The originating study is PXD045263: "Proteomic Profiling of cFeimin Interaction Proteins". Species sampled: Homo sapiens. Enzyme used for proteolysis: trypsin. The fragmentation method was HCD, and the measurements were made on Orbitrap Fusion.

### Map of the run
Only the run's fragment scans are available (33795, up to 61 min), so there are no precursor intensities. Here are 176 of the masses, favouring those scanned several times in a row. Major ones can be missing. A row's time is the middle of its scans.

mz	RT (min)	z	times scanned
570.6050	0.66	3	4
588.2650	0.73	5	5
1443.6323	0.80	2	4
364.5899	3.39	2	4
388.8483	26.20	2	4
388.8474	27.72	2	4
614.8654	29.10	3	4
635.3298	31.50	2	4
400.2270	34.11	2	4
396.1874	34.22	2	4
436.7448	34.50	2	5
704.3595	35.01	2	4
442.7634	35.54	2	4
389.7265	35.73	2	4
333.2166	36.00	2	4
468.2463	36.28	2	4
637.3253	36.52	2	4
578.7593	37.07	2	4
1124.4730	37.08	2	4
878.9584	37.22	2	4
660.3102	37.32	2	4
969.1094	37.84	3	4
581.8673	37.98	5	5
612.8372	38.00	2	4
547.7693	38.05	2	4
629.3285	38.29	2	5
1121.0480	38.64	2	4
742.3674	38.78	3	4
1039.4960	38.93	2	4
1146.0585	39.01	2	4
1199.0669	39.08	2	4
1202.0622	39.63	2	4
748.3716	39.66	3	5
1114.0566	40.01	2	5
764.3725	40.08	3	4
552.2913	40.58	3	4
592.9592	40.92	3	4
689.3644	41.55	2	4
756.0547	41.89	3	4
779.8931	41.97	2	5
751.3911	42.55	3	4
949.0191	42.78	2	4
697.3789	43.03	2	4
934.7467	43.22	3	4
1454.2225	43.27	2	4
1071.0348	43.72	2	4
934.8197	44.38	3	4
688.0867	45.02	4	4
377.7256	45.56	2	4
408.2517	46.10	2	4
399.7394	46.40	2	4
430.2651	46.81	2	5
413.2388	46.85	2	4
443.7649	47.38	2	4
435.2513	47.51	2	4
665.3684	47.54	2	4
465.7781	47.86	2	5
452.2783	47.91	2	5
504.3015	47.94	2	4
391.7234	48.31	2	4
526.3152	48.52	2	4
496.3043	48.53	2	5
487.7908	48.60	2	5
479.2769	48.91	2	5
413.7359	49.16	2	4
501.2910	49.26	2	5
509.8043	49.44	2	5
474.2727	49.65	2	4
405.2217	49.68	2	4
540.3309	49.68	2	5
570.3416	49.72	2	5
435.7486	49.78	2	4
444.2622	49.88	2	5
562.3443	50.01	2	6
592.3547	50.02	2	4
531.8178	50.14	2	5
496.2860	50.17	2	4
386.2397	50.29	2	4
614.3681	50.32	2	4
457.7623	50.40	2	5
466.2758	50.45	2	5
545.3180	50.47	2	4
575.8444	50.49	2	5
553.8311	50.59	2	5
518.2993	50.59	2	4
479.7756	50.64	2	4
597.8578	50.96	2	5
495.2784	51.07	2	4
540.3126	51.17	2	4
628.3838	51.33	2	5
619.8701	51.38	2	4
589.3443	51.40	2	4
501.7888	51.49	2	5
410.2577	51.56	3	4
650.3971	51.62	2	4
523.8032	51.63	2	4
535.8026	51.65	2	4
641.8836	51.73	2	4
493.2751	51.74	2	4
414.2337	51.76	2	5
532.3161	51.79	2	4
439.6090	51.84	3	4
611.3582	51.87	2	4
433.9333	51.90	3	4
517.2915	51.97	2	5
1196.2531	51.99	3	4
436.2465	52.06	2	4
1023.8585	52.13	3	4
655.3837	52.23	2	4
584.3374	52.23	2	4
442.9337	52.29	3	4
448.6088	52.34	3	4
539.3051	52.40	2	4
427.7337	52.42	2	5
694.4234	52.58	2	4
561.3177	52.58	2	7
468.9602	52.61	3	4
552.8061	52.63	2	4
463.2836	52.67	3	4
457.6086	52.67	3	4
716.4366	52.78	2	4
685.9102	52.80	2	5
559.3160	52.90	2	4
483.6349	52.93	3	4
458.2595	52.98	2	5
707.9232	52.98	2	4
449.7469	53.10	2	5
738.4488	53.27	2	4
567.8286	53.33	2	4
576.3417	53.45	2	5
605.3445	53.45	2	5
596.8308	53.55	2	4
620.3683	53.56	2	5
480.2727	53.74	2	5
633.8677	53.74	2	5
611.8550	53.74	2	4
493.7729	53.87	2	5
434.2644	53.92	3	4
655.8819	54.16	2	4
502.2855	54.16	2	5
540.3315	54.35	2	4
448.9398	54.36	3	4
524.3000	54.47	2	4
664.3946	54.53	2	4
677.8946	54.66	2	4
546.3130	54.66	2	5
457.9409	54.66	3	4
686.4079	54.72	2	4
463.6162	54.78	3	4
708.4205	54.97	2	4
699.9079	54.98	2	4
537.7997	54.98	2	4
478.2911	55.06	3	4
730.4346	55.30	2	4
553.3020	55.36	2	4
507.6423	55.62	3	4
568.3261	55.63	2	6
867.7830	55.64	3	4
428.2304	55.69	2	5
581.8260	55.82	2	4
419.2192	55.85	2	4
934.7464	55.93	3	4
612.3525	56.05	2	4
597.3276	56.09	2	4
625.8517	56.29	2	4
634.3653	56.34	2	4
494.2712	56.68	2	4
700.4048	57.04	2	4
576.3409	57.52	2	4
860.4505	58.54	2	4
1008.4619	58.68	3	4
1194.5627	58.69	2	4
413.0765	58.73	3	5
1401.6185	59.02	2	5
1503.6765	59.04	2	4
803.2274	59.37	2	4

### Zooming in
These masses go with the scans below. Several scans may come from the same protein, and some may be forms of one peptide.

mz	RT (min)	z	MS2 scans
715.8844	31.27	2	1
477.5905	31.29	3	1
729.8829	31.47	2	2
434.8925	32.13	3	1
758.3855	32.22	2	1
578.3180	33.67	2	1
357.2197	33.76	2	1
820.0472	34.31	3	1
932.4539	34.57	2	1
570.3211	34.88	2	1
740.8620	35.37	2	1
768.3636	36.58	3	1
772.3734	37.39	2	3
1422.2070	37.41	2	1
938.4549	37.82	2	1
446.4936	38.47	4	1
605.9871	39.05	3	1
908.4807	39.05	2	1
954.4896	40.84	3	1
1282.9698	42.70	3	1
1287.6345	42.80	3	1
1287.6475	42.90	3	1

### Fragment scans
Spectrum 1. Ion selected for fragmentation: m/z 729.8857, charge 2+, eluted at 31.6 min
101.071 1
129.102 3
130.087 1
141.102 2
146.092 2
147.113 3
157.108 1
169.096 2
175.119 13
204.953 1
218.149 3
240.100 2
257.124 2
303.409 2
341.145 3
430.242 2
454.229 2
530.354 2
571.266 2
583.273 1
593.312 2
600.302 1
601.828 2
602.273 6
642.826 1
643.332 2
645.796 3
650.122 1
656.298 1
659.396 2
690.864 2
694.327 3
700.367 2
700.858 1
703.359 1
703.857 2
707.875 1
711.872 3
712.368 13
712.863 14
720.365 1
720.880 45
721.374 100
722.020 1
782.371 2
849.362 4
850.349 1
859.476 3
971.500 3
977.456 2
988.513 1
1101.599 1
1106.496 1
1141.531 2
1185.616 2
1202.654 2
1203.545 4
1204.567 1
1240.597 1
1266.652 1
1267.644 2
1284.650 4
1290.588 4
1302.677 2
Assigned peaks:
m/z 175.119: y(1)+ +R
m/z 530.354: y(4)+ +AKR
m/z 659.396: y(5)+ +E
m/z 859.476: y(7)+ +AE
m/z 430.242: y(7)++
m/z 988.513: y(8)+ +E
m/z 1101.599: y(9)+ +L
m/z 1202.654: y(10)+ +T
m/z 601.828: y(10)++
m/z 257.124: b(2)+ +QQ
m/z 600.302: b(5)+ +TLE
m/z 1284.650: b(11)+
m/z 642.826: b(11)++
m/z 157.108: y(1)-H2O+
m/z 971.500: y(8)-NH3+
m/z 1185.616: y(10)-NH3+
m/z 593.312: y(10)-NH3++
m/z 240.100: b(2)-NH3+
m/z 341.145: b(3)-NH3+
m/z 454.229: b(4)-NH3+
m/z 583.273: b(5)-NH3+
m/z 782.371: b(7)-H2O+
m/z 1266.652: b(11)-H2O+
m/z 1267.644: b(11)-NH3+
m/z 101.071: a(1)+
m/z 720.880: parent-H2O++
m/z 721.374: parent-NH3++
m/z 643.332: b(11)++ M+1
Ranking:
  QQTLEAEEAKRR - 0.99
Protein: Drebrin (DBN1, Q16643)

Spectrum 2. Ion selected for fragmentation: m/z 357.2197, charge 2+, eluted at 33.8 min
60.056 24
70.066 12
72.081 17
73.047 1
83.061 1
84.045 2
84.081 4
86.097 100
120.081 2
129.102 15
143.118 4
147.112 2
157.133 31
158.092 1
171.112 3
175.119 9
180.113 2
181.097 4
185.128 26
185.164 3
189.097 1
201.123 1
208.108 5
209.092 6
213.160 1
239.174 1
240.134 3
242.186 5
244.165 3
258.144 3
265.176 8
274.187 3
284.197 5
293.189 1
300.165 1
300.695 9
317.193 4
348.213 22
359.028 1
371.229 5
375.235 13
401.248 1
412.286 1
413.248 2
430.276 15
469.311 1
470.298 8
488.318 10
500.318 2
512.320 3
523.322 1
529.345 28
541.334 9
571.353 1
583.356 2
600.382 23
Assigned peaks:
m/z 175.119: y(1)+ +R
m/z 274.187: y(2)+ +V
m/z 430.276: y(4)+ +VG
m/z 600.382: y(6)+ +VA
m/z 300.695: y(6)++
m/z 158.092: y(1)-NH3+
m/z 413.248: y(4)-NH3+
m/z 583.356: y(6)-NH3+
m/z 185.128: a(2)+
m/z 348.213: parent-H2O++
m/z 72.081: Imm-V
Ranking:
  [Acetyl]-AVAVGVR - 0.80
  [Acetyl]-AAVVGVR - 0.15
The peaks leave doubt about the order of one residue pair.
Protein: Isoform 2 of N-alpha-acetyltransferase 38, NatC auxiliary subunit (NAA38, Q9BRA0-2), if the peptide is right

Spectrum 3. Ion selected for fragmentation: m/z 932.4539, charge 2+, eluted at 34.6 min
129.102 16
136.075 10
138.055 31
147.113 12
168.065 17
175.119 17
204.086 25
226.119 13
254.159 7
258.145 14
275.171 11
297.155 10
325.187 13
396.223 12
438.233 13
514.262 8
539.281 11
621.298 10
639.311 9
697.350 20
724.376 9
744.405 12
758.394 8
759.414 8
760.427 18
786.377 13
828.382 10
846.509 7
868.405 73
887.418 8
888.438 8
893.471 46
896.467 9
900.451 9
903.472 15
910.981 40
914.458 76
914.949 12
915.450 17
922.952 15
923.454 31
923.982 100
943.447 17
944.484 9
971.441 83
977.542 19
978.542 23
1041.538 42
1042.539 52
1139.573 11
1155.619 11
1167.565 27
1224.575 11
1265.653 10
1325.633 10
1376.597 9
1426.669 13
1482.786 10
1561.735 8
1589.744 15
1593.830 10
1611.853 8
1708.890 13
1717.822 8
Assigned peaks:
m/z 147.113: y(1)+ +K
m/z 275.171: y(2)+ +Q
m/z 438.233: y(3)+ +Y
m/z 539.281: y(4)+ +T
m/z 697.350: y(6)+ +GT
m/z 893.471: y(8)+ +PV
m/z 514.262: b(4)+
m/z 828.382: b(7)+ +ENA
m/z 971.441: b(8)+ +E[Methyl]
m/z 1167.565: b(10)+ +PV
m/z 1224.575: b(11)+ +G
m/z 1325.633: b(12)+ +T
m/z 1426.669: b(13)+ +T
m/z 1589.744: b(14)+ +Y
m/z 129.102: y(1)-H2O+
m/z 258.145: y(2)-NH3+
m/z 786.377: b(14)-H2O++
m/z 943.447: a(8)+
m/z 1139.573: a(10)+
m/z 923.454: parent-H2O++
m/z 136.075: Imm-Y
Ranking:
  LREDENAE[Methyl]PVGTTYQK - 0.85
Protein: Drebrin (DBN1, Q16643)

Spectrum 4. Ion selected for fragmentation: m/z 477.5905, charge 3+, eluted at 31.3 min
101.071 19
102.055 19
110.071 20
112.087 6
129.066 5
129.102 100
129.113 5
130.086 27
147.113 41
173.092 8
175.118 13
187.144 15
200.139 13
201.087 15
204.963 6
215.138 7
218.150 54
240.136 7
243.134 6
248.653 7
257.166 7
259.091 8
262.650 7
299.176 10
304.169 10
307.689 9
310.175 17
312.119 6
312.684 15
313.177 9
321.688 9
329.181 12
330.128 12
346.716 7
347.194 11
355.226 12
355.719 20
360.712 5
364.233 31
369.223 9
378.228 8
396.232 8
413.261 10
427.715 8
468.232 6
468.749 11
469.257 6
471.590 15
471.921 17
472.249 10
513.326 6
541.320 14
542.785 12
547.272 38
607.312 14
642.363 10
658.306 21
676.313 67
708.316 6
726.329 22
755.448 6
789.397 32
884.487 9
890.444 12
Assigned peaks:
m/z 147.113: y(1)+ +K
m/z 218.150: y(2)+ +A
m/z 347.194: y(3)+ +E
m/z 547.272: y(5)+ +AE
m/z 676.313: y(6)+ +E
m/z 789.397: y(7)+ +L
m/z 890.444: y(8)+ +T
m/z 413.261: b(3)+ +RKQ
m/z 541.320: b(4)+ +Q
m/z 642.363: b(5)+ +T
m/z 321.688: b(5)++
m/z 755.448: b(6)+ +L
m/z 378.228: b(6)++
m/z 884.487: b(7)+ +E
m/z 542.785: b(9)++ +AE
m/z 607.312: b(10)++ +E
m/z 129.102: y(1)-H2O+
m/z 130.086: y(1)-NH3+
m/z 200.139: y(2)-H2O+
m/z 329.181: y(3)-H2O+
m/z 658.306: y(6)-H2O+
m/z 396.232: b(3)-NH3+
m/z 262.650: b(4)-NH3++
m/z 312.684: b(5)-H2O++
m/z 313.177: b(5)-NH3++
m/z 369.223: b(6)-H2O++
m/z 469.257: b(8)-H2O++
m/z 129.113: a(1)+
m/z 513.326: a(4)+
m/z 471.590: parent-H2O+++
m/z 471.921: parent-NH3+++
m/z 173.092: internal EA-CO
m/z 187.144: internal TL-CO
m/z 201.087: internal EA
m/z 215.138: internal TL
m/z 243.134: internal LE
m/z 259.091: internal EE
m/z 312.119: internal EAE-H2O
m/z 330.128: internal EAE
m/z 101.071: Imm-Q
m/z 102.055: Imm-E
m/z 112.087: Imm-R-NH3
Ranking:
  RKQQTLEAEEAK - 0.99
Protein: Drebrin (DBN1, Q16643)

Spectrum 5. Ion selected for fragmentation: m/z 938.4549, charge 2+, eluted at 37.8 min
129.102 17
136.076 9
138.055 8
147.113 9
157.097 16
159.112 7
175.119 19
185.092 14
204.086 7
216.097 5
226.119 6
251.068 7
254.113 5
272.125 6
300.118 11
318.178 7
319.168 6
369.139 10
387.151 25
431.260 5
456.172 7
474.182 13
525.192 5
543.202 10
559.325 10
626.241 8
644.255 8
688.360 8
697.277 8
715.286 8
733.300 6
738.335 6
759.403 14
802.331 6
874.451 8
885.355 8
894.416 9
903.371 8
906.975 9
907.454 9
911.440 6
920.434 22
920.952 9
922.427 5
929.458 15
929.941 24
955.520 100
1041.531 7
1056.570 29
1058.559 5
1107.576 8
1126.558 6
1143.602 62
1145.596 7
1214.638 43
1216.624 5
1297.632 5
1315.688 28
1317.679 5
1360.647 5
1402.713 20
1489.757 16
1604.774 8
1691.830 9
Assigned peaks:
m/z 175.119: y(1)+ +R
m/z 318.178: y(2)+ +E[Methyl]
m/z 431.260: y(3)+ +I
m/z 559.325: y(4)+ +Q
m/z 688.360: y(5)+ +E
m/z 759.403: y(6)+ +A
m/z 955.520: y(8)+ +PV
m/z 1056.570: y(9)+ +T
m/z 1143.602: y(10)+ +S
m/z 1214.638: y(11)+ +A
m/z 1315.688: y(12)+ +T
m/z 1402.713: y(13)+ +S
m/z 1489.757: y(14)+ +S
m/z 1604.774: y(15)+ +D
m/z 1691.830: y(16)+ +S
m/z 185.092: b(2)+ +SP
m/z 272.125: b(3)+ +S
m/z 387.151: b(4)+ +D
m/z 474.182: b(5)+ +S
m/z 733.300: b(8)+ +STA
m/z 254.113: b(3)-H2O+
m/z 369.139: b(4)-H2O+
m/z 456.172: b(5)-H2O+
m/z 543.202: b(6)-H2O+
m/z 644.255: b(7)-H2O+
m/z 715.286: b(8)-H2O+
m/z 802.331: b(9)-H2O+
m/z 903.371: b(10)-H2O+
m/z 157.097: a(2)+
m/z 929.941: parent-NH3++
m/z 300.118: internal PSD
Ranking:
  SPSDSSTASTPVAEQIE[Methyl]R - 0.90
Protein: Drebrin (DBN1, Q16643)

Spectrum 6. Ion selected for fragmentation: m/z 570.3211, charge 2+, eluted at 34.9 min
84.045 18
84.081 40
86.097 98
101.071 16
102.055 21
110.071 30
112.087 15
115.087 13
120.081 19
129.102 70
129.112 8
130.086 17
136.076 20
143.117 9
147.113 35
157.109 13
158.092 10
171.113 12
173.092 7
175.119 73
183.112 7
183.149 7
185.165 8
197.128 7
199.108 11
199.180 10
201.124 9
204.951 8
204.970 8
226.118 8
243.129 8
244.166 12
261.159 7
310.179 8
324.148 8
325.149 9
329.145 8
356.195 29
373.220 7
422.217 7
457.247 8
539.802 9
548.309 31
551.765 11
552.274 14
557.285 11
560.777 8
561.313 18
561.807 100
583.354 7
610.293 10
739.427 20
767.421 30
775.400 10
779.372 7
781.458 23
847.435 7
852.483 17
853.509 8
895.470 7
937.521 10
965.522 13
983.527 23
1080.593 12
Assigned peaks:
m/z 175.119: y(1)+ +R
m/z 373.220: y(3)+ +PT
m/z 583.354: y(5)+ +PI
m/z 781.458: y(7)+ +PT
m/z 852.483: y(8)+ +A
m/z 983.527: y(9)+ +M
m/z 557.285: b(5)+
m/z 767.421: b(7)+ +PI
m/z 965.522: b(9)+ +PT
m/z 157.109: y(1)-H2O+
m/z 158.092: y(1)-NH3+
m/z 356.195: y(3)-NH3+
m/z 129.112: a(1)+
m/z 739.427: a(7)+
m/z 937.521: a(9)+
m/z 561.313: parent-H2O++
m/z 561.807: parent-NH3++
m/z 171.113: internal PT-CO
m/z 199.108: internal PT
m/z 86.097: Imm-L/I
m/z 112.087: Imm-R-NH3
Ranking:
  RMAPTPIPTR - 0.99
Protein: Drebrin (DBN1, Q16643)

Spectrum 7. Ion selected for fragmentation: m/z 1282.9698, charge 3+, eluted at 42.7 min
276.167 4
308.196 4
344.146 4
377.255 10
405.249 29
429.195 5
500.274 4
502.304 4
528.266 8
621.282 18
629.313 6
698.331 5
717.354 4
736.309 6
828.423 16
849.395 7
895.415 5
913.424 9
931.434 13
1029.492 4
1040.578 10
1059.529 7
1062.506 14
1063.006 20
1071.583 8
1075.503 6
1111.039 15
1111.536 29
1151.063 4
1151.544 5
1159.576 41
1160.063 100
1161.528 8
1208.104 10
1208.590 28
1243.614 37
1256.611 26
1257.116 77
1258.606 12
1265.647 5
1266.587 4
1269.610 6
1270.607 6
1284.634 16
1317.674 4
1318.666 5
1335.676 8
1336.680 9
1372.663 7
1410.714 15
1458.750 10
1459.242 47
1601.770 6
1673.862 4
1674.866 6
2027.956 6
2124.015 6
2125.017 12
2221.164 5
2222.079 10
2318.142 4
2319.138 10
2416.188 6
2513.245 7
Assigned peaks:
m/z 276.167: y(2)+ +TR
m/z 621.282: y(5)+ +SEE
m/z 736.309: y(6)+ +D
m/z 849.395: y(7)+ +L
m/z 1059.529: y(9)+ +PI
m/z 1243.614: y(11)+ +PS
m/z 1372.663: y(12)+ +E
m/z 1601.770: y(14)+ +TQ
m/z 2124.015: y(19)+
m/z 1062.506: y(19)++
m/z 1111.039: y(20)++ +P
m/z 2318.142: y(21)+ +P
m/z 1159.576: y(21)++
m/z 1208.104: y(22)++ +P
m/z 1256.611: y(23)++ +P
m/z 1458.750: y(27)++
m/z 429.195: b(4)+
m/z 528.266: b(5)+ +V
m/z 629.313: b(6)+ +T
m/z 931.434: b(9)+ +SSQ
m/z 1335.676: b(13)+
m/z 1151.063: y(21)-NH3++
m/z 698.331: b(7)-H2O+
m/z 913.424: b(9)-H2O+
m/z 1317.674: b(13)-H2O+
m/z 1318.666: b(13)-NH3+
m/z 500.274: a(5)+
m/z 308.196: internal PPL
m/z 344.146: internal DEV
m/z 405.249: internal PPPL
m/z 502.304: internal PPPLP
m/z 1063.006: y(19)++ M+1
m/z 1111.536: y(20)++ M+1
m/z 1336.680: b(13)+ M+1
m/z 2125.017: y(19)+ M+1
m/z 2319.138: y(21)+ M+1
Ranking:
  ALDEVTSSQPPPLPPPPPPAQETQEPSPILDSEETR - 0.90
Protein: Drebrin (DBN1, Q16643)

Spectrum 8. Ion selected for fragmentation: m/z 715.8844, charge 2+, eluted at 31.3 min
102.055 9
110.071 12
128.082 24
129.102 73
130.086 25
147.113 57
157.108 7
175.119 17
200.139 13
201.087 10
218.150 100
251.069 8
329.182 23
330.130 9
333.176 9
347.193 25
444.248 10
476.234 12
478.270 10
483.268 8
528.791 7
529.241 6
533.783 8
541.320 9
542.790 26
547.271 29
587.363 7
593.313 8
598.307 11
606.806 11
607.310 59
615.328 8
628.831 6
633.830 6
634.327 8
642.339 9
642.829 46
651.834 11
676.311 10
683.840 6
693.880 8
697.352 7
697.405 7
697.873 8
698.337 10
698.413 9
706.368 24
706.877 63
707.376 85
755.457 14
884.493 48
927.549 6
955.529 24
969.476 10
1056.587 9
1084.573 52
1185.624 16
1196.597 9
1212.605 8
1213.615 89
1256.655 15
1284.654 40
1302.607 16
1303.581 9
Same neutral mass as scan 4, at another charge and at about the same time. Shared peaks include that scan's b(7)+, b(9)++, b(10)++, y(1)+, y(2)+, y(3)+, y(5)+ and y(6)+.
Assigned peaks:
m/z 147.113: y(1)+ +K
m/z 218.150: y(2)+ +A
m/z 347.193: y(3)+ +E
m/z 476.234: y(4)+ +E
m/z 547.271: y(5)+ +A
m/z 676.311: y(6)+ +E
m/z 541.320: b(4)+
m/z 755.457: b(6)+ +TL
m/z 884.493: b(7)+ +E
m/z 955.529: b(8)+ +A
m/z 478.270: b(8)++
m/z 1084.573: b(9)+ +E
m/z 542.790: b(9)++
m/z 1213.615: b(10)+ +E
m/z 607.310: b(10)++
m/z 1284.654: b(11)+ +A
m/z 642.829: b(11)++
m/z 129.102: y(1)-H2O+
m/z 130.086: y(1)-NH3+
m/z 200.139: y(2)-H2O+
m/z 329.182: y(3)-H2O+
m/z 1256.655: y(11)-H2O+
m/z 628.831: y(11)-H2O++
m/z 533.783: b(9)-H2O++
m/z 1196.597: b(10)-NH3+
m/z 598.307: b(10)-H2O++
m/z 633.830: b(11)-H2O++
m/z 1185.624: a(10)+
m/z 706.877: parent-H2O++
m/z 707.376: parent-NH3++
m/z 201.087: internal EA
m/z 330.130: internal EAE
m/z 102.055: Imm-E
m/z 634.327: b(11)-H2O++ M+1
Ranking:
  RKQQTLEAEEAK - 0.99
Protein: Drebrin (DBN1, Q16643)

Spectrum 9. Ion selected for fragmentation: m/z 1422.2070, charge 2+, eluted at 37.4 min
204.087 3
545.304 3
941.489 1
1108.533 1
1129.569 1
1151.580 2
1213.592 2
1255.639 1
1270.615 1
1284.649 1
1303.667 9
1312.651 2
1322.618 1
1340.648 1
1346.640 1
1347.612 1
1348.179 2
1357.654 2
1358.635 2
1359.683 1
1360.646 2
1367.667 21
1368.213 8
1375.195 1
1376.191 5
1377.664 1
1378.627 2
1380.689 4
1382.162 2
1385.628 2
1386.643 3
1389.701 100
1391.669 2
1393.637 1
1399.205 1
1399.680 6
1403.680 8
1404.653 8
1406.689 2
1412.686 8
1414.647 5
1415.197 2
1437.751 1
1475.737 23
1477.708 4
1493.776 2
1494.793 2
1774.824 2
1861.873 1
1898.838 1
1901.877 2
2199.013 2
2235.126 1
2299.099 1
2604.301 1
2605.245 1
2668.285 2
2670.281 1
Assigned peaks:
m/z 545.304: y(4)+
m/z 941.489: y(8)+
m/z 1129.569: y(10)+ +ST
m/z 1475.737: y(14)+
m/z 1774.824: y(17)+ +PSD
m/z 1861.873: y(18)+ +S
m/z 1108.533: y(21)++ +PTR
m/z 1312.651: y(25)++
m/z 1348.179: y(26)++ +A
m/z 1367.667: b(13)+
m/z 1901.877: b(19)+
m/z 1213.592: b(24)++
m/z 2668.285: b(26)+ +IE
m/z 1284.649: y(12)-NH3+
m/z 2199.013: y(21)-NH3+
m/z 1255.639: y(24)-NH3++
m/z 1303.667: y(25)-H2O++
m/z 1389.701: parent-CH4SO++
m/z 1412.686: parent-H2O++
Ranking:
  M[Oxidation]APTPIPTRSPSDSSTASTPVAEQIER via the M+1 peak - 0.90
Protein: Drebrin (DBN1, Q16643)

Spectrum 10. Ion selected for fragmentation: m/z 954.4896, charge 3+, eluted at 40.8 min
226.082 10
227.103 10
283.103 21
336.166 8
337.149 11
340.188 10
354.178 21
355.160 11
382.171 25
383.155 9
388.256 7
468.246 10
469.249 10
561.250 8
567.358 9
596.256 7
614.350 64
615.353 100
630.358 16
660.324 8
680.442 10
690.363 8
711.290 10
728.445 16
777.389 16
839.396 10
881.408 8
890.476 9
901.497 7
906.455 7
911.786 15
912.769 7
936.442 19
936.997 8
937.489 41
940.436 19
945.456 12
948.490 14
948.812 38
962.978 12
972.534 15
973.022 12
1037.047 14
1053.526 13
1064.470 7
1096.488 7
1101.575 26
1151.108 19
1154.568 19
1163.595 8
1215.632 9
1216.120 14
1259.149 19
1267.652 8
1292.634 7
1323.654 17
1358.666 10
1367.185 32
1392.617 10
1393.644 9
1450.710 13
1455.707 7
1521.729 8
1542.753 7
Assigned peaks:
m/z 937.489: y(7)+
m/z 469.249: y(7)++
m/z 901.497: y(15)++
m/z 936.997: y(16)++ +A
m/z 972.534: y(17)++ +A
m/z 1037.047: y(18)++ +E
m/z 1101.575: y(19)++ +E
m/z 1151.108: y(20)++ +V
m/z 1215.632: y(21)++ +E
m/z 1259.149: y(22)++ +S
m/z 1323.654: y(23)++ +E
m/z 1367.185: y(24)++ +S
m/z 911.786: y(24)+++
m/z 561.250: b(5)+
m/z 660.324: b(6)+ +V
m/z 962.978: b(18)++
m/z 1358.666: y(24)-NH3++
m/z 948.490: parent-H2O+++
m/z 948.812: parent-NH3+++
Ranking:
  KSESEVEEAAAIIAQRPDNPREFFK - 0.90
Protein: Drebrin (DBN1, Q16643)

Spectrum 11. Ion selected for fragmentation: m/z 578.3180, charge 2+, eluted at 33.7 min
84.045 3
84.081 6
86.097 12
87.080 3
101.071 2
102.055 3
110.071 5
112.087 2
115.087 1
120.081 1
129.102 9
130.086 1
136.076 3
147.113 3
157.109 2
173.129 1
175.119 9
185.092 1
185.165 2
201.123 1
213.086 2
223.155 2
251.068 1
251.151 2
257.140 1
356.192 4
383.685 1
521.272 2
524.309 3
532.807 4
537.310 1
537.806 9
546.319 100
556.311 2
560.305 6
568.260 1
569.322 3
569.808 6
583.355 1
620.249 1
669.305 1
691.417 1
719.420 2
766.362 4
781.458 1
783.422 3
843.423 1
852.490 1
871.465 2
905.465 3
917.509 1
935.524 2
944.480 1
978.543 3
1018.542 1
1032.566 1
Against scan 6, this peptide measures about 15.99 Da heavier. The peaks in common include scan 6's y(1)+, y(5)+, y(7)+ and y(8)+. Moved by the same mass: that scan's b(7)+ to 783.422.
Assigned peaks:
m/z 175.119: y(1)+ +R
m/z 583.355: y(5)+
m/z 781.458: y(7)+ +PT
m/z 852.490: y(8)+ +A
m/z 783.422: b(7)+
m/z 157.109: y(1)-H2O+
m/z 356.192: y(3)-NH3+
m/z 935.524: y(9)-CH4SO+
m/z 719.420: b(7)-CH4SO+
m/z 546.319: parent-CH4SO++
m/z 569.808: parent-NH3++
m/z 86.097: Imm-L/I
m/z 112.087: Imm-R-NH3
Ranking:
  RM[Oxidation]APTPIPTR - 0.99
Protein: Drebrin (DBN1, Q16643)

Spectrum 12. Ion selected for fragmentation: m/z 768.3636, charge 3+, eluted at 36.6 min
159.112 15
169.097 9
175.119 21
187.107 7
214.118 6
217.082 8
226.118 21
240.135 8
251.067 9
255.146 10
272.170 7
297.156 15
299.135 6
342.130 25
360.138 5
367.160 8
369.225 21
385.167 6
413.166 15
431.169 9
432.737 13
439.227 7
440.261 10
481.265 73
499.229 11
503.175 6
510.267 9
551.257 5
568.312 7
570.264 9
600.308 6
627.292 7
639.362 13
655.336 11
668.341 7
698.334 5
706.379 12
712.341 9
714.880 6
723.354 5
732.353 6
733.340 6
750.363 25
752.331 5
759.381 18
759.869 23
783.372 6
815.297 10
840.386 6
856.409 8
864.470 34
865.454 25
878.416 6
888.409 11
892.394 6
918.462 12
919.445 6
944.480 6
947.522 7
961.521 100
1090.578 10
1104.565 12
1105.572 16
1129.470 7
Assigned peaks:
m/z 175.119: y(1)+ +R
m/z 272.170: y(2)+ +P
m/z 369.225: y(3)+ +P
m/z 440.261: y(4)+ +A
m/z 568.312: y(5)+ +Q
m/z 639.362: y(6)+ +A
m/z 864.470: y(8)+ +PQ
m/z 432.737: y(8)++
m/z 961.521: y(9)+ +P
m/z 481.265: y(9)++
m/z 1090.578: y(10)+ +E
m/z 732.353: y(13)++ +PM[Oxidation]E
m/z 214.118: b(3)+ +AAA
m/z 439.227: b(5)+ +PQ
m/z 510.267: b(6)+ +A
m/z 712.341: b(7)+ +W[Oxidation]
m/z 783.372: b(8)+ +A
m/z 840.386: b(9)+ +G
m/z 255.146: y(2)-NH3+
m/z 944.480: y(9)-NH3+
m/z 723.354: y(13)-H2O++
m/z 888.409: y(16)-H2O++
m/z 919.445: b(10)-H2O+
m/z 169.097: internal AP
m/z 226.118: internal PQ
m/z 240.135: internal AAP
m/z 297.156: internal APQ
m/z 499.229: internal PQAW[Oxidation]
m/z 570.264: internal PQAW[Oxidation]A
m/z 627.292: internal PQAW[Oxidation]AG
Ranking:
  AAAPQAW[Oxidation]AGPM[Oxidation]EEPPQAQAPPR - 0.85
Protein: Drebrin (DBN1, Q16643)

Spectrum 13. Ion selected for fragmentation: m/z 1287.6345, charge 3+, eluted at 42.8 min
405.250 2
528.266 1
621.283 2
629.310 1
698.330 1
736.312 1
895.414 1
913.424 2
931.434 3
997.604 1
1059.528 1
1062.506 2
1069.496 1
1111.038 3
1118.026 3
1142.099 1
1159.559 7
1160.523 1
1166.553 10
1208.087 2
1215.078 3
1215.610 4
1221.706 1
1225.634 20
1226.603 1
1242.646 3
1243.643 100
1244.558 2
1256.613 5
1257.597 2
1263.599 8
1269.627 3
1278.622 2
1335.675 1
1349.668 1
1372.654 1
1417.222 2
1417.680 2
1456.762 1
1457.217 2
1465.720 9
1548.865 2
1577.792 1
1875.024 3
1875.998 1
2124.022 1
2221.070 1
Assigned peaks: -
Ranking: not identified

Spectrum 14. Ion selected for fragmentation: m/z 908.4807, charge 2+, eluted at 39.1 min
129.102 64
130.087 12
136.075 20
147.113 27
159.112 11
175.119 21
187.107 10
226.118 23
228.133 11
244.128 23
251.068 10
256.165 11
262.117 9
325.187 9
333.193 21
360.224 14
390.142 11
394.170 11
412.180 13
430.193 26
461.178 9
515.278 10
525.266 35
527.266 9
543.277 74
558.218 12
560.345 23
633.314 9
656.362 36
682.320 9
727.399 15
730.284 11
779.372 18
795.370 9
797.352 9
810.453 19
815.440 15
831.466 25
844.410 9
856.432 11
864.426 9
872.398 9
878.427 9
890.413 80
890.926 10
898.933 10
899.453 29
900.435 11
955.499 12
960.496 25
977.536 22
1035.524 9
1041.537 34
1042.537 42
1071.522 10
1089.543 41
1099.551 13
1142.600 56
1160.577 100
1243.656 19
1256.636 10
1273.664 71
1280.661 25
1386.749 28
Assigned peaks:
m/z 147.113: y(1)+ +K
m/z 360.224: y(3)+ +NV
m/z 560.345: y(5)+ +SL
m/z 831.466: y(8)+ +GVD
m/z 960.496: y(9)+ +E
m/z 1089.543: y(10)+ +E
m/z 1160.577: y(11)+ +A
m/z 1273.664: y(12)+ +I
m/z 1386.749: y(13)+ +L
m/z 815.440: y(15)++ +DK
m/z 430.193: b(4)+
m/z 543.277: b(5)+ +L
m/z 656.362: b(6)+ +I
m/z 727.399: b(7)+ +A
m/z 129.102: y(1)-H2O+
m/z 130.087: y(1)-NH3+
m/z 1071.522: y(10)-H2O+
m/z 1256.636: y(12)-NH3+
m/z 412.180: b(4)-H2O+
m/z 525.266: b(5)-H2O+
m/z 228.133: internal LN
m/z 244.128: internal DK
Ranking:
  ADDKLIAEEGVDSLNVK - 0.90
Protein: Mitochondrial proton/calcium exchanger protein (LETM1, O95202)

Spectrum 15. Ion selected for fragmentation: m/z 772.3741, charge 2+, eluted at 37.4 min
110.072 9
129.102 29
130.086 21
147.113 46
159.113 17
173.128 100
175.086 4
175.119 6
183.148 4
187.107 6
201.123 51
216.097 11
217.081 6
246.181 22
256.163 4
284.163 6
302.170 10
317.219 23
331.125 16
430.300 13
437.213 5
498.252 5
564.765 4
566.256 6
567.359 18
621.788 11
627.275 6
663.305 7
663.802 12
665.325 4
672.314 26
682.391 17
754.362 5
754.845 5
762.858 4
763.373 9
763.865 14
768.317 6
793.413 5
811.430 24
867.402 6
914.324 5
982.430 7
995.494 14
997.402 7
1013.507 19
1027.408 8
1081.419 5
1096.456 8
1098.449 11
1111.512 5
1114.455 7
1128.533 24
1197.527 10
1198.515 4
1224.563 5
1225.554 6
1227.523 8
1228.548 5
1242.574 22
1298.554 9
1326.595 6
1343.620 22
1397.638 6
Assigned peaks:
m/z 147.113: y(1)+ +K
m/z 246.181: y(2)+ +V
m/z 317.219: y(3)+ +A
m/z 430.300: y(4)+ +L
m/z 567.359: y(5)+ +H
m/z 682.391: y(6)+ +D
m/z 811.430: y(7)+ +E
m/z 1013.507: y(8)+ +W[Oxidation]
m/z 1128.533: y(9)+ +D
m/z 564.765: y(9)++
m/z 1242.574: y(10)+ +N
m/z 621.788: y(10)++
m/z 1343.620: y(11)+ +T
m/z 672.314: y(11)++
m/z 201.123: b(2)+ +SL
m/z 302.170: b(3)+ +T
m/z 1114.455: b(9)+
m/z 1227.523: b(10)+ +L
m/z 1298.554: b(11)+ +A
m/z 1397.638: b(12)+ +V
m/z 129.102: y(1)-H2O+
m/z 130.086: y(1)-NH3+
m/z 793.413: y(7)-H2O+
m/z 995.494: y(8)-H2O+
m/z 498.252: y(8)-H2O++
m/z 1111.512: y(9)-NH3+
m/z 1224.563: y(10)-H2O+
m/z 1225.554: y(10)-NH3+
m/z 1326.595: y(11)-NH3+
m/z 663.305: y(11)-H2O++
m/z 663.802: y(11)-NH3++
m/z 284.163: b(3)-H2O+
m/z 173.128: a(2)+
m/z 763.373: parent-H2O++
m/z 763.865: parent-NH3++
m/z 216.097: internal TN
m/z 331.125: internal TND
m/z 437.213: internal DHLA
m/z 110.072: Imm-H
Ranking:
  SLTNDW[Oxidation]EDHLAVK - 0.90
Protein: Heat shock protein HSP 90-beta (HSP90AB1, P08238) (or a close relative)

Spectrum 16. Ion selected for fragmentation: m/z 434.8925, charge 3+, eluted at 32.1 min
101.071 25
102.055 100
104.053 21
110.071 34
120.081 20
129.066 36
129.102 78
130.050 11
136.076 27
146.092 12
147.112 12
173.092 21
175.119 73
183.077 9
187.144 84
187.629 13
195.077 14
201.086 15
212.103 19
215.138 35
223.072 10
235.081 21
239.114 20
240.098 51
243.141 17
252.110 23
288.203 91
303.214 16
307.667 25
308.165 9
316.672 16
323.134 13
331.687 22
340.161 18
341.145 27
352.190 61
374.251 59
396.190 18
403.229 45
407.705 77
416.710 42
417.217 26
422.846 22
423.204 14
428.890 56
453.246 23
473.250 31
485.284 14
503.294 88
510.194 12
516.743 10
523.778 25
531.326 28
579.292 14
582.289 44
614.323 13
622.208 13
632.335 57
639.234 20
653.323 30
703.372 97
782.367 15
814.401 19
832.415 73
Relative to scan 1, the neutral mass is about 156.10 Da lighter. The peaks in common include scan 1's y(1)+. Shifted by that mass, divided by the ion's charge: that scan's y(4)+ to 374.251 (y(3)+ here), y(5)+ to 503.294 (y(4)+ here), y(7)+ to 703.372 (y(6)+ here), y(7)++ to 352.190 (y(6)++ here), y(8)+ to 832.415 (y(7)+ here).
Assigned peaks:
m/z 175.119: y(1)+ +R
m/z 303.214: y(2)+ +K
m/z 374.251: y(3)+ +A
m/z 187.629: y(3)++
m/z 503.294: y(4)+ +E
m/z 632.335: y(5)+ +E
m/z 316.672: y(5)++
m/z 703.372: y(6)+ +A
m/z 352.190: y(6)++
m/z 832.415: y(7)+ +E
m/z 416.710: y(7)++
m/z 473.250: y(8)++ +L
m/z 523.778: y(9)++ +T
m/z 485.284: y(4)-H2O+
m/z 614.323: y(5)-H2O+
m/z 307.667: y(5)-H2O++
m/z 814.401: y(7)-H2O+
m/z 407.705: y(7)-H2O++
m/z 579.292: y(10)-NH3++
m/z 239.114: b(2)-H2O+
m/z 240.098: b(2)-NH3+
m/z 340.161: b(3)-H2O+
m/z 341.145: b(3)-NH3+
m/z 453.246: b(4)-H2O+
m/z 582.289: b(5)-H2O+
m/z 653.323: b(6)-H2O+
m/z 782.367: b(7)-H2O+
m/z 101.071: a(1)+
m/z 428.890: parent-H2O+++
m/z 173.092: internal EA-CO
m/z 183.077: internal EA-H2O
m/z 187.144: internal TL-CO
m/z 201.086: internal EA
m/z 215.138: internal TL
m/z 102.055: Imm-E
Ranking:
  QQTLEAEEAKR - 0.99
Protein: Drebrin (DBN1, Q16643)
Probably co-isolated: NHEEEMKDLR, charge 3, m/z 434.20; its peaks: b(2)+ 252.110, y(2)+ 288.203, y(3)+ 403.229, b(4)+ 510.194, y(4)+ 531.326, b(5)+ 639.234

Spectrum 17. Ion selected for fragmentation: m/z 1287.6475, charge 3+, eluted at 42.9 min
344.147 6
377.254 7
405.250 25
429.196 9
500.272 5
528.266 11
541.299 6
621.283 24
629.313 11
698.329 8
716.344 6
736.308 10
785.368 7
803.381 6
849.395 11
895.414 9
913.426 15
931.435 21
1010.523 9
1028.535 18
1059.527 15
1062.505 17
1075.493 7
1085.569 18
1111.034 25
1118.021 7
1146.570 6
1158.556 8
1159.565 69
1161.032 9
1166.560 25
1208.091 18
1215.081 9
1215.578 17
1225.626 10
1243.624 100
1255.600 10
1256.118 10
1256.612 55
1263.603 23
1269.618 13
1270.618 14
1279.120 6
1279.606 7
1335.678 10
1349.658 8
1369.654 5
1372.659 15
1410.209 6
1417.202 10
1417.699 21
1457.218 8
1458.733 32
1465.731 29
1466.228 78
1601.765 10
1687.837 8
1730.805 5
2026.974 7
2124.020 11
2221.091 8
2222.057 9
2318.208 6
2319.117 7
Assigned peaks: -
Ranking: not identified

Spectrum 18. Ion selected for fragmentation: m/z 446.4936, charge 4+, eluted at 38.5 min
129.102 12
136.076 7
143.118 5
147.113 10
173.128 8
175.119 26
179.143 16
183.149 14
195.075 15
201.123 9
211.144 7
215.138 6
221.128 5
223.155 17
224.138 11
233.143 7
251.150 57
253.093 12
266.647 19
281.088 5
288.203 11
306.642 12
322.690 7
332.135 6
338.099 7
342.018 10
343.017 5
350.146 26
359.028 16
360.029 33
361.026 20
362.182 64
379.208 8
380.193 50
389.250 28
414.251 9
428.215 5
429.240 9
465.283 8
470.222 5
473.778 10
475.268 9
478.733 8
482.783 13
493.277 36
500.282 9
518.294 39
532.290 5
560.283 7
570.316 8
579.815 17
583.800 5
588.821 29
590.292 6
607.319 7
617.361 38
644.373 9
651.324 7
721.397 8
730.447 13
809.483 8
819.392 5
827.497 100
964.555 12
Assigned peaks:
m/z 175.119: y(1)+ +R
m/z 288.203: y(2)+ +L
m/z 389.250: y(3)+ +T
m/z 518.294: y(4)+ +E
m/z 617.361: y(5)+ +V
m/z 730.447: y(6)+ +I
m/z 827.497: y(7)+ +P
m/z 414.251: y(7)++
m/z 964.555: y(8)+ +H
m/z 482.783: y(8)++
m/z 588.821: y(10)++ +PD
m/z 251.150: b(2)+ +HL
m/z 380.193: b(3)+ +E
m/z 493.277: b(4)+ +I
m/z 607.319: b(5)+ +N
m/z 819.392: b(7)+ +PD
m/z 478.733: b(8)++ +H
m/z 583.800: b(10)++ +PI
m/z 500.282: y(4)-H2O+
m/z 809.483: y(7)-H2O+
m/z 473.778: y(8)-H2O++
m/z 579.815: y(10)-H2O++
m/z 362.182: b(3)-H2O+
m/z 475.268: b(4)-H2O+
m/z 590.292: b(5)-NH3+
m/z 470.222: b(8)-NH3++
m/z 223.155: a(2)+
m/z 465.283: a(4)+
m/z 183.149: internal PI-CO
m/z 211.144: internal PI
m/z 215.138: internal TL
m/z 253.093: internal DH
m/z 350.146: internal PDH
m/z 560.283: internal PDHPI
Ranking:
  HLEINPDHPIVETLR - 0.99
Protein: Heat shock protein HSP 90-beta (HSP90AB1, P08238)

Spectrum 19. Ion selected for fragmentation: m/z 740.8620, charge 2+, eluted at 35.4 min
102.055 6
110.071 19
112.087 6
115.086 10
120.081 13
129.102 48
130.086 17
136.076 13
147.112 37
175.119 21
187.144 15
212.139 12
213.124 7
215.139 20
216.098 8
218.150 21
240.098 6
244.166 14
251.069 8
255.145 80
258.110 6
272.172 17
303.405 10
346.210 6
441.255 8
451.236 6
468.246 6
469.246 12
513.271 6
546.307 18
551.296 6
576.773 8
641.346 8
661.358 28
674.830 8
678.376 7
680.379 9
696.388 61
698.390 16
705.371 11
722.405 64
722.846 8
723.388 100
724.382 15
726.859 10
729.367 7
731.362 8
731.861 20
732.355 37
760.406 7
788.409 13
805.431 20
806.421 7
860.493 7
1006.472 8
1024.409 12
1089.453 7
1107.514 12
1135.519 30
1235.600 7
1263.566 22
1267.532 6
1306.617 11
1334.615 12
Assigned peaks:
m/z 147.112: y(1)+ +K
m/z 218.150: y(2)+ +A
m/z 346.210: y(3)+ +Q
m/z 513.271: b(4)+
m/z 641.346: b(5)+ +Q
m/z 788.409: b(6)+ +F
m/z 1006.472: b(7)+ +W[Dioxidation]
m/z 1135.519: b(8)+ +E
m/z 1263.566: b(9)+ +Q
m/z 1334.615: b(10)+ +A
m/z 129.102: y(1)-H2O+
m/z 130.086: y(1)-NH3+
m/z 1235.600: y(9)-H2O+
m/z 760.406: a(6)+
m/z 1306.617: a(10)+
m/z 731.861: parent-H2O++
m/z 732.355: parent-NH3++
m/z 102.055: Imm-E
m/z 112.087: Imm-R-NH3
m/z 120.081: Imm-F
Ranking:
  INREQFW[Dioxidation]EQAK - 0.90
Protein: Drebrin (DBN1, Q16643)

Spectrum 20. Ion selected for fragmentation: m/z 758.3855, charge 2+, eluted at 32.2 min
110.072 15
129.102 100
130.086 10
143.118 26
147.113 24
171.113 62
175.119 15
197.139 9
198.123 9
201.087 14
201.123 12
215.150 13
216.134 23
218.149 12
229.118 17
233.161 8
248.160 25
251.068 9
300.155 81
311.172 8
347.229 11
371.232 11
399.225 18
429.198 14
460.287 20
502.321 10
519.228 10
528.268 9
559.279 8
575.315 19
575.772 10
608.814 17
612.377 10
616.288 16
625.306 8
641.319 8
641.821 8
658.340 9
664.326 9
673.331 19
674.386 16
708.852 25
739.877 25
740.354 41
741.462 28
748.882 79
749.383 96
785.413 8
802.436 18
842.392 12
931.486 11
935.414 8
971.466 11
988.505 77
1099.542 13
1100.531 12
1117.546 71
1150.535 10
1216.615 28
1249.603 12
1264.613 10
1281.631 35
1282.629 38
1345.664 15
Assigned peaks:
m/z 147.113: y(1)+ +K
m/z 218.149: y(2)+ +A
m/z 460.287: y(4)+ +NK
m/z 575.315: y(5)+ +D
m/z 674.386: y(6)+ +V
m/z 802.436: y(7)+ +Q
m/z 931.486: y(8)+ +E
m/z 988.505: y(9)+ +G
m/z 1117.546: y(10)+ +E
m/z 559.279: y(10)++
m/z 1216.615: y(11)+ +V
m/z 608.814: y(11)++
m/z 1345.664: y(12)+ +E
m/z 673.331: y(12)++
m/z 708.852: y(13)++ +A
m/z 171.113: b(2)+ +VA
m/z 300.155: b(3)+ +E
m/z 399.225: b(4)+ +V
m/z 528.268: b(5)+ +E
m/z 842.392: b(8)+ +GEQ
m/z 129.102: y(1)-H2O+
m/z 130.086: y(1)-NH3+
m/z 201.123: y(2)-NH3+
m/z 785.413: y(7)-NH3+
m/z 971.466: y(9)-NH3+
m/z 1099.542: y(10)-H2O+
m/z 1100.531: y(10)-NH3+
m/z 664.326: y(12)-H2O++
m/z 143.118: a(2)+
m/z 749.383: parent-H2O++
m/z 201.087: internal AE
m/z 229.118: internal EV
m/z 429.198: internal AEVE
Ranking:
  VAEVEGEQVDNKAK - 0.99
Protein: Mitochondrial proton/calcium exchanger protein (LETM1, O95202)

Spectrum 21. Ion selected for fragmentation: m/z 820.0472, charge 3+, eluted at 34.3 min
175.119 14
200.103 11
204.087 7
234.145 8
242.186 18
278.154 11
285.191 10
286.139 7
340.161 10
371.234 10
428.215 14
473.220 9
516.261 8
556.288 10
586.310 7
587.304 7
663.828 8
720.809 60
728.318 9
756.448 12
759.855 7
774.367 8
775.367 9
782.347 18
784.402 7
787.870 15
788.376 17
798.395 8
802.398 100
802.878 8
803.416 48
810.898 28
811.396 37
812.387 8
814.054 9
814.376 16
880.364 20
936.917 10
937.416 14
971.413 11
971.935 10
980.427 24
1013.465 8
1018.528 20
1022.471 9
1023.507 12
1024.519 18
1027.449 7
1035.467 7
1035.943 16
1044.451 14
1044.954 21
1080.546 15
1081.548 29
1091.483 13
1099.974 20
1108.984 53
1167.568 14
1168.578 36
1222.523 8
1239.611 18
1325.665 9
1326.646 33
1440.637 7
Assigned peaks:
m/z 278.154: y(2)+ +MK
m/z 516.261: y(4)+ +TH
m/z 1440.637: y(11)+
m/z 720.809: y(11)++
m/z 880.364: y(14)++ +FGD
m/z 936.917: y(15)++ +I
m/z 980.427: y(16)++ +S
m/z 1044.451: y(17)++ +Q
m/z 1108.984: y(18)++ +E
m/z 242.186: b(2)+ +LK
m/z 371.234: b(3)+ +E
m/z 586.310: b(5)+ +QS
m/z 1018.528: b(9)+
m/z 971.935: b(16)++
m/z 1022.471: b(17)++ +T
m/z 971.413: y(16)-H2O++
m/z 1035.467: y(17)-H2O++
m/z 1035.943: y(17)-NH3++
m/z 1099.974: y(18)-H2O++
m/z 1013.465: b(17)-H2O++
m/z 814.054: parent-H2O+++
m/z 814.376: parent-NH3+++
m/z 937.416: y(15)++ M+1
m/z 1044.954: y(17)++ M+1
Ranking:
  LKEQSIFGDHRDEEEETHMK - 0.90
Protein: Drebrin (DBN1, Q16643)

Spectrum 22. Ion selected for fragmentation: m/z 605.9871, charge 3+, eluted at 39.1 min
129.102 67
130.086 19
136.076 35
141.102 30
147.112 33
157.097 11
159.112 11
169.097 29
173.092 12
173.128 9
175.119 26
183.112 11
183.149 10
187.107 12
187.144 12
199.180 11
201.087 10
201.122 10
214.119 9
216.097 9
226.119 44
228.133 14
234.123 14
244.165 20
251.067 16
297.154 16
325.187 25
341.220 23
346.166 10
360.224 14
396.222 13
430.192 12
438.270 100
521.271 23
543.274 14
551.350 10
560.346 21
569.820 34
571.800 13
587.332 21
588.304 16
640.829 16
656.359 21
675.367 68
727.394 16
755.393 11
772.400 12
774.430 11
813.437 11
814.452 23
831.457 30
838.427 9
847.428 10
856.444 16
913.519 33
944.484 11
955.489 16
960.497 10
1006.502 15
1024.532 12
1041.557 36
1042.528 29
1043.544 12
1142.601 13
Same neutral mass as scan 14, in a different charge state and at about the same time. The peaks in common include that scan's b(5)+, b(6)+, b(7)+, y(1)+, y(3)+, y(5)+, y(8)+ and y(9)+.
Assigned peaks:
m/z 147.112: y(1)+ +K
m/z 360.224: y(3)+ +NV
m/z 560.346: y(5)+ +SL
m/z 675.367: y(6)+ +D
m/z 774.430: y(7)+ +V
m/z 831.457: y(8)+ +G
m/z 960.497: y(9)+ +E
m/z 430.192: b(4)+
m/z 543.274: b(5)+ +L
m/z 656.359: b(6)+ +I
m/z 727.394: b(7)+ +A
m/z 856.444: b(8)+ +E
m/z 129.102: y(1)-H2O+
m/z 130.086: y(1)-NH3+
m/z 813.437: y(8)-H2O+
m/z 838.427: b(8)-H2O+
Ranking:
  ADDKLIAEEGVDSLNVK - 0.99
Protein: Mitochondrial proton/calcium exchanger protein (LETM1, O95202)

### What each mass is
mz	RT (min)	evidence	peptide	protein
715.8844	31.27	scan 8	RKQQTLEAEEAK	DBN1
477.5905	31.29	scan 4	RKQQTLEAEEAK	DBN1
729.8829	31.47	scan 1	QQTLEAEEAKRR	DBN1
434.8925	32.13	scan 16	QQTLEAEEAKR	DBN1
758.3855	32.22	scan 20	VAEVEGEQVDNKAK	LETM1
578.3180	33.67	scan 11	RM[Oxidation]APTPIPTR	DBN1
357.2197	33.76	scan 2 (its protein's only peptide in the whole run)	[Acetyl]-AVAVGVR (uncertain)	NAA38, if the peptide is right (rests on one peptide)
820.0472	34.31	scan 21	LKEQSIFGDHRDEEEETHMK	DBN1
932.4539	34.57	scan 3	LREDENAE[Methyl]PVGTTYQK	DBN1
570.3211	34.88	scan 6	RMAPTPIPTR	DBN1
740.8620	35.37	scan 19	INREQFW[Dioxidation]EQAK	DBN1
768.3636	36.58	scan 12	AAAPQAW[Oxidation]AGPM[Oxidation]EEPPQAQAPPR	DBN1
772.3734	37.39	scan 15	SLTNDW[Oxidation]EDHLAVK	HSP90AB1 (or a close relative)
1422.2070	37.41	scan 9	M[Oxidation]APTPIPTRSPSDSSTASTPVAEQIER via the M+1 peak	DBN1
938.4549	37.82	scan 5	SPSDSSTASTPVAEQIE[Methyl]R	DBN1
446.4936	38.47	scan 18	HLEINPDHPIVETLR	HSP90AB1
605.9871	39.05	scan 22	ADDKLIAEEGVDSLNVK	LETM1
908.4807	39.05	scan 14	ADDKLIAEEGVDSLNVK	LETM1
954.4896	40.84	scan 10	KSESEVEEAAAIIAQRPDNPREFFK	DBN1
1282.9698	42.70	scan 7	ALDEVTSSQPPPLPPPPPPAQETQEPSPILDSEETR	DBN1
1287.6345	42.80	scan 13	unknown	-
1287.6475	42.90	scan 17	unknown	-

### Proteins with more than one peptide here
- Scans 1, 3, 4, 5, 6, 7, 8, 9, 10, 11, 12, 16, 19 and 21: 12 peptides of Drebrin (DBN1, Q16643). These scans cover residues 150-165, 175-185, 237-295 and 327-412 of its 649 residues.
- Scans 14, 20 and 22: 2 peptides of Mitochondrial proton/calcium exchanger protein (LETM1, O95202). These scans cover residues 357-373 and 452-465 of its 739 residues.
- Scans 15 and 18: 2 peptides of Heat shock protein HSP 90-beta (HSP90AB1, P08238). These scans cover residues 307-319 and 625-639 of its 724 residues. 1 of the peptides could also come from a close relative.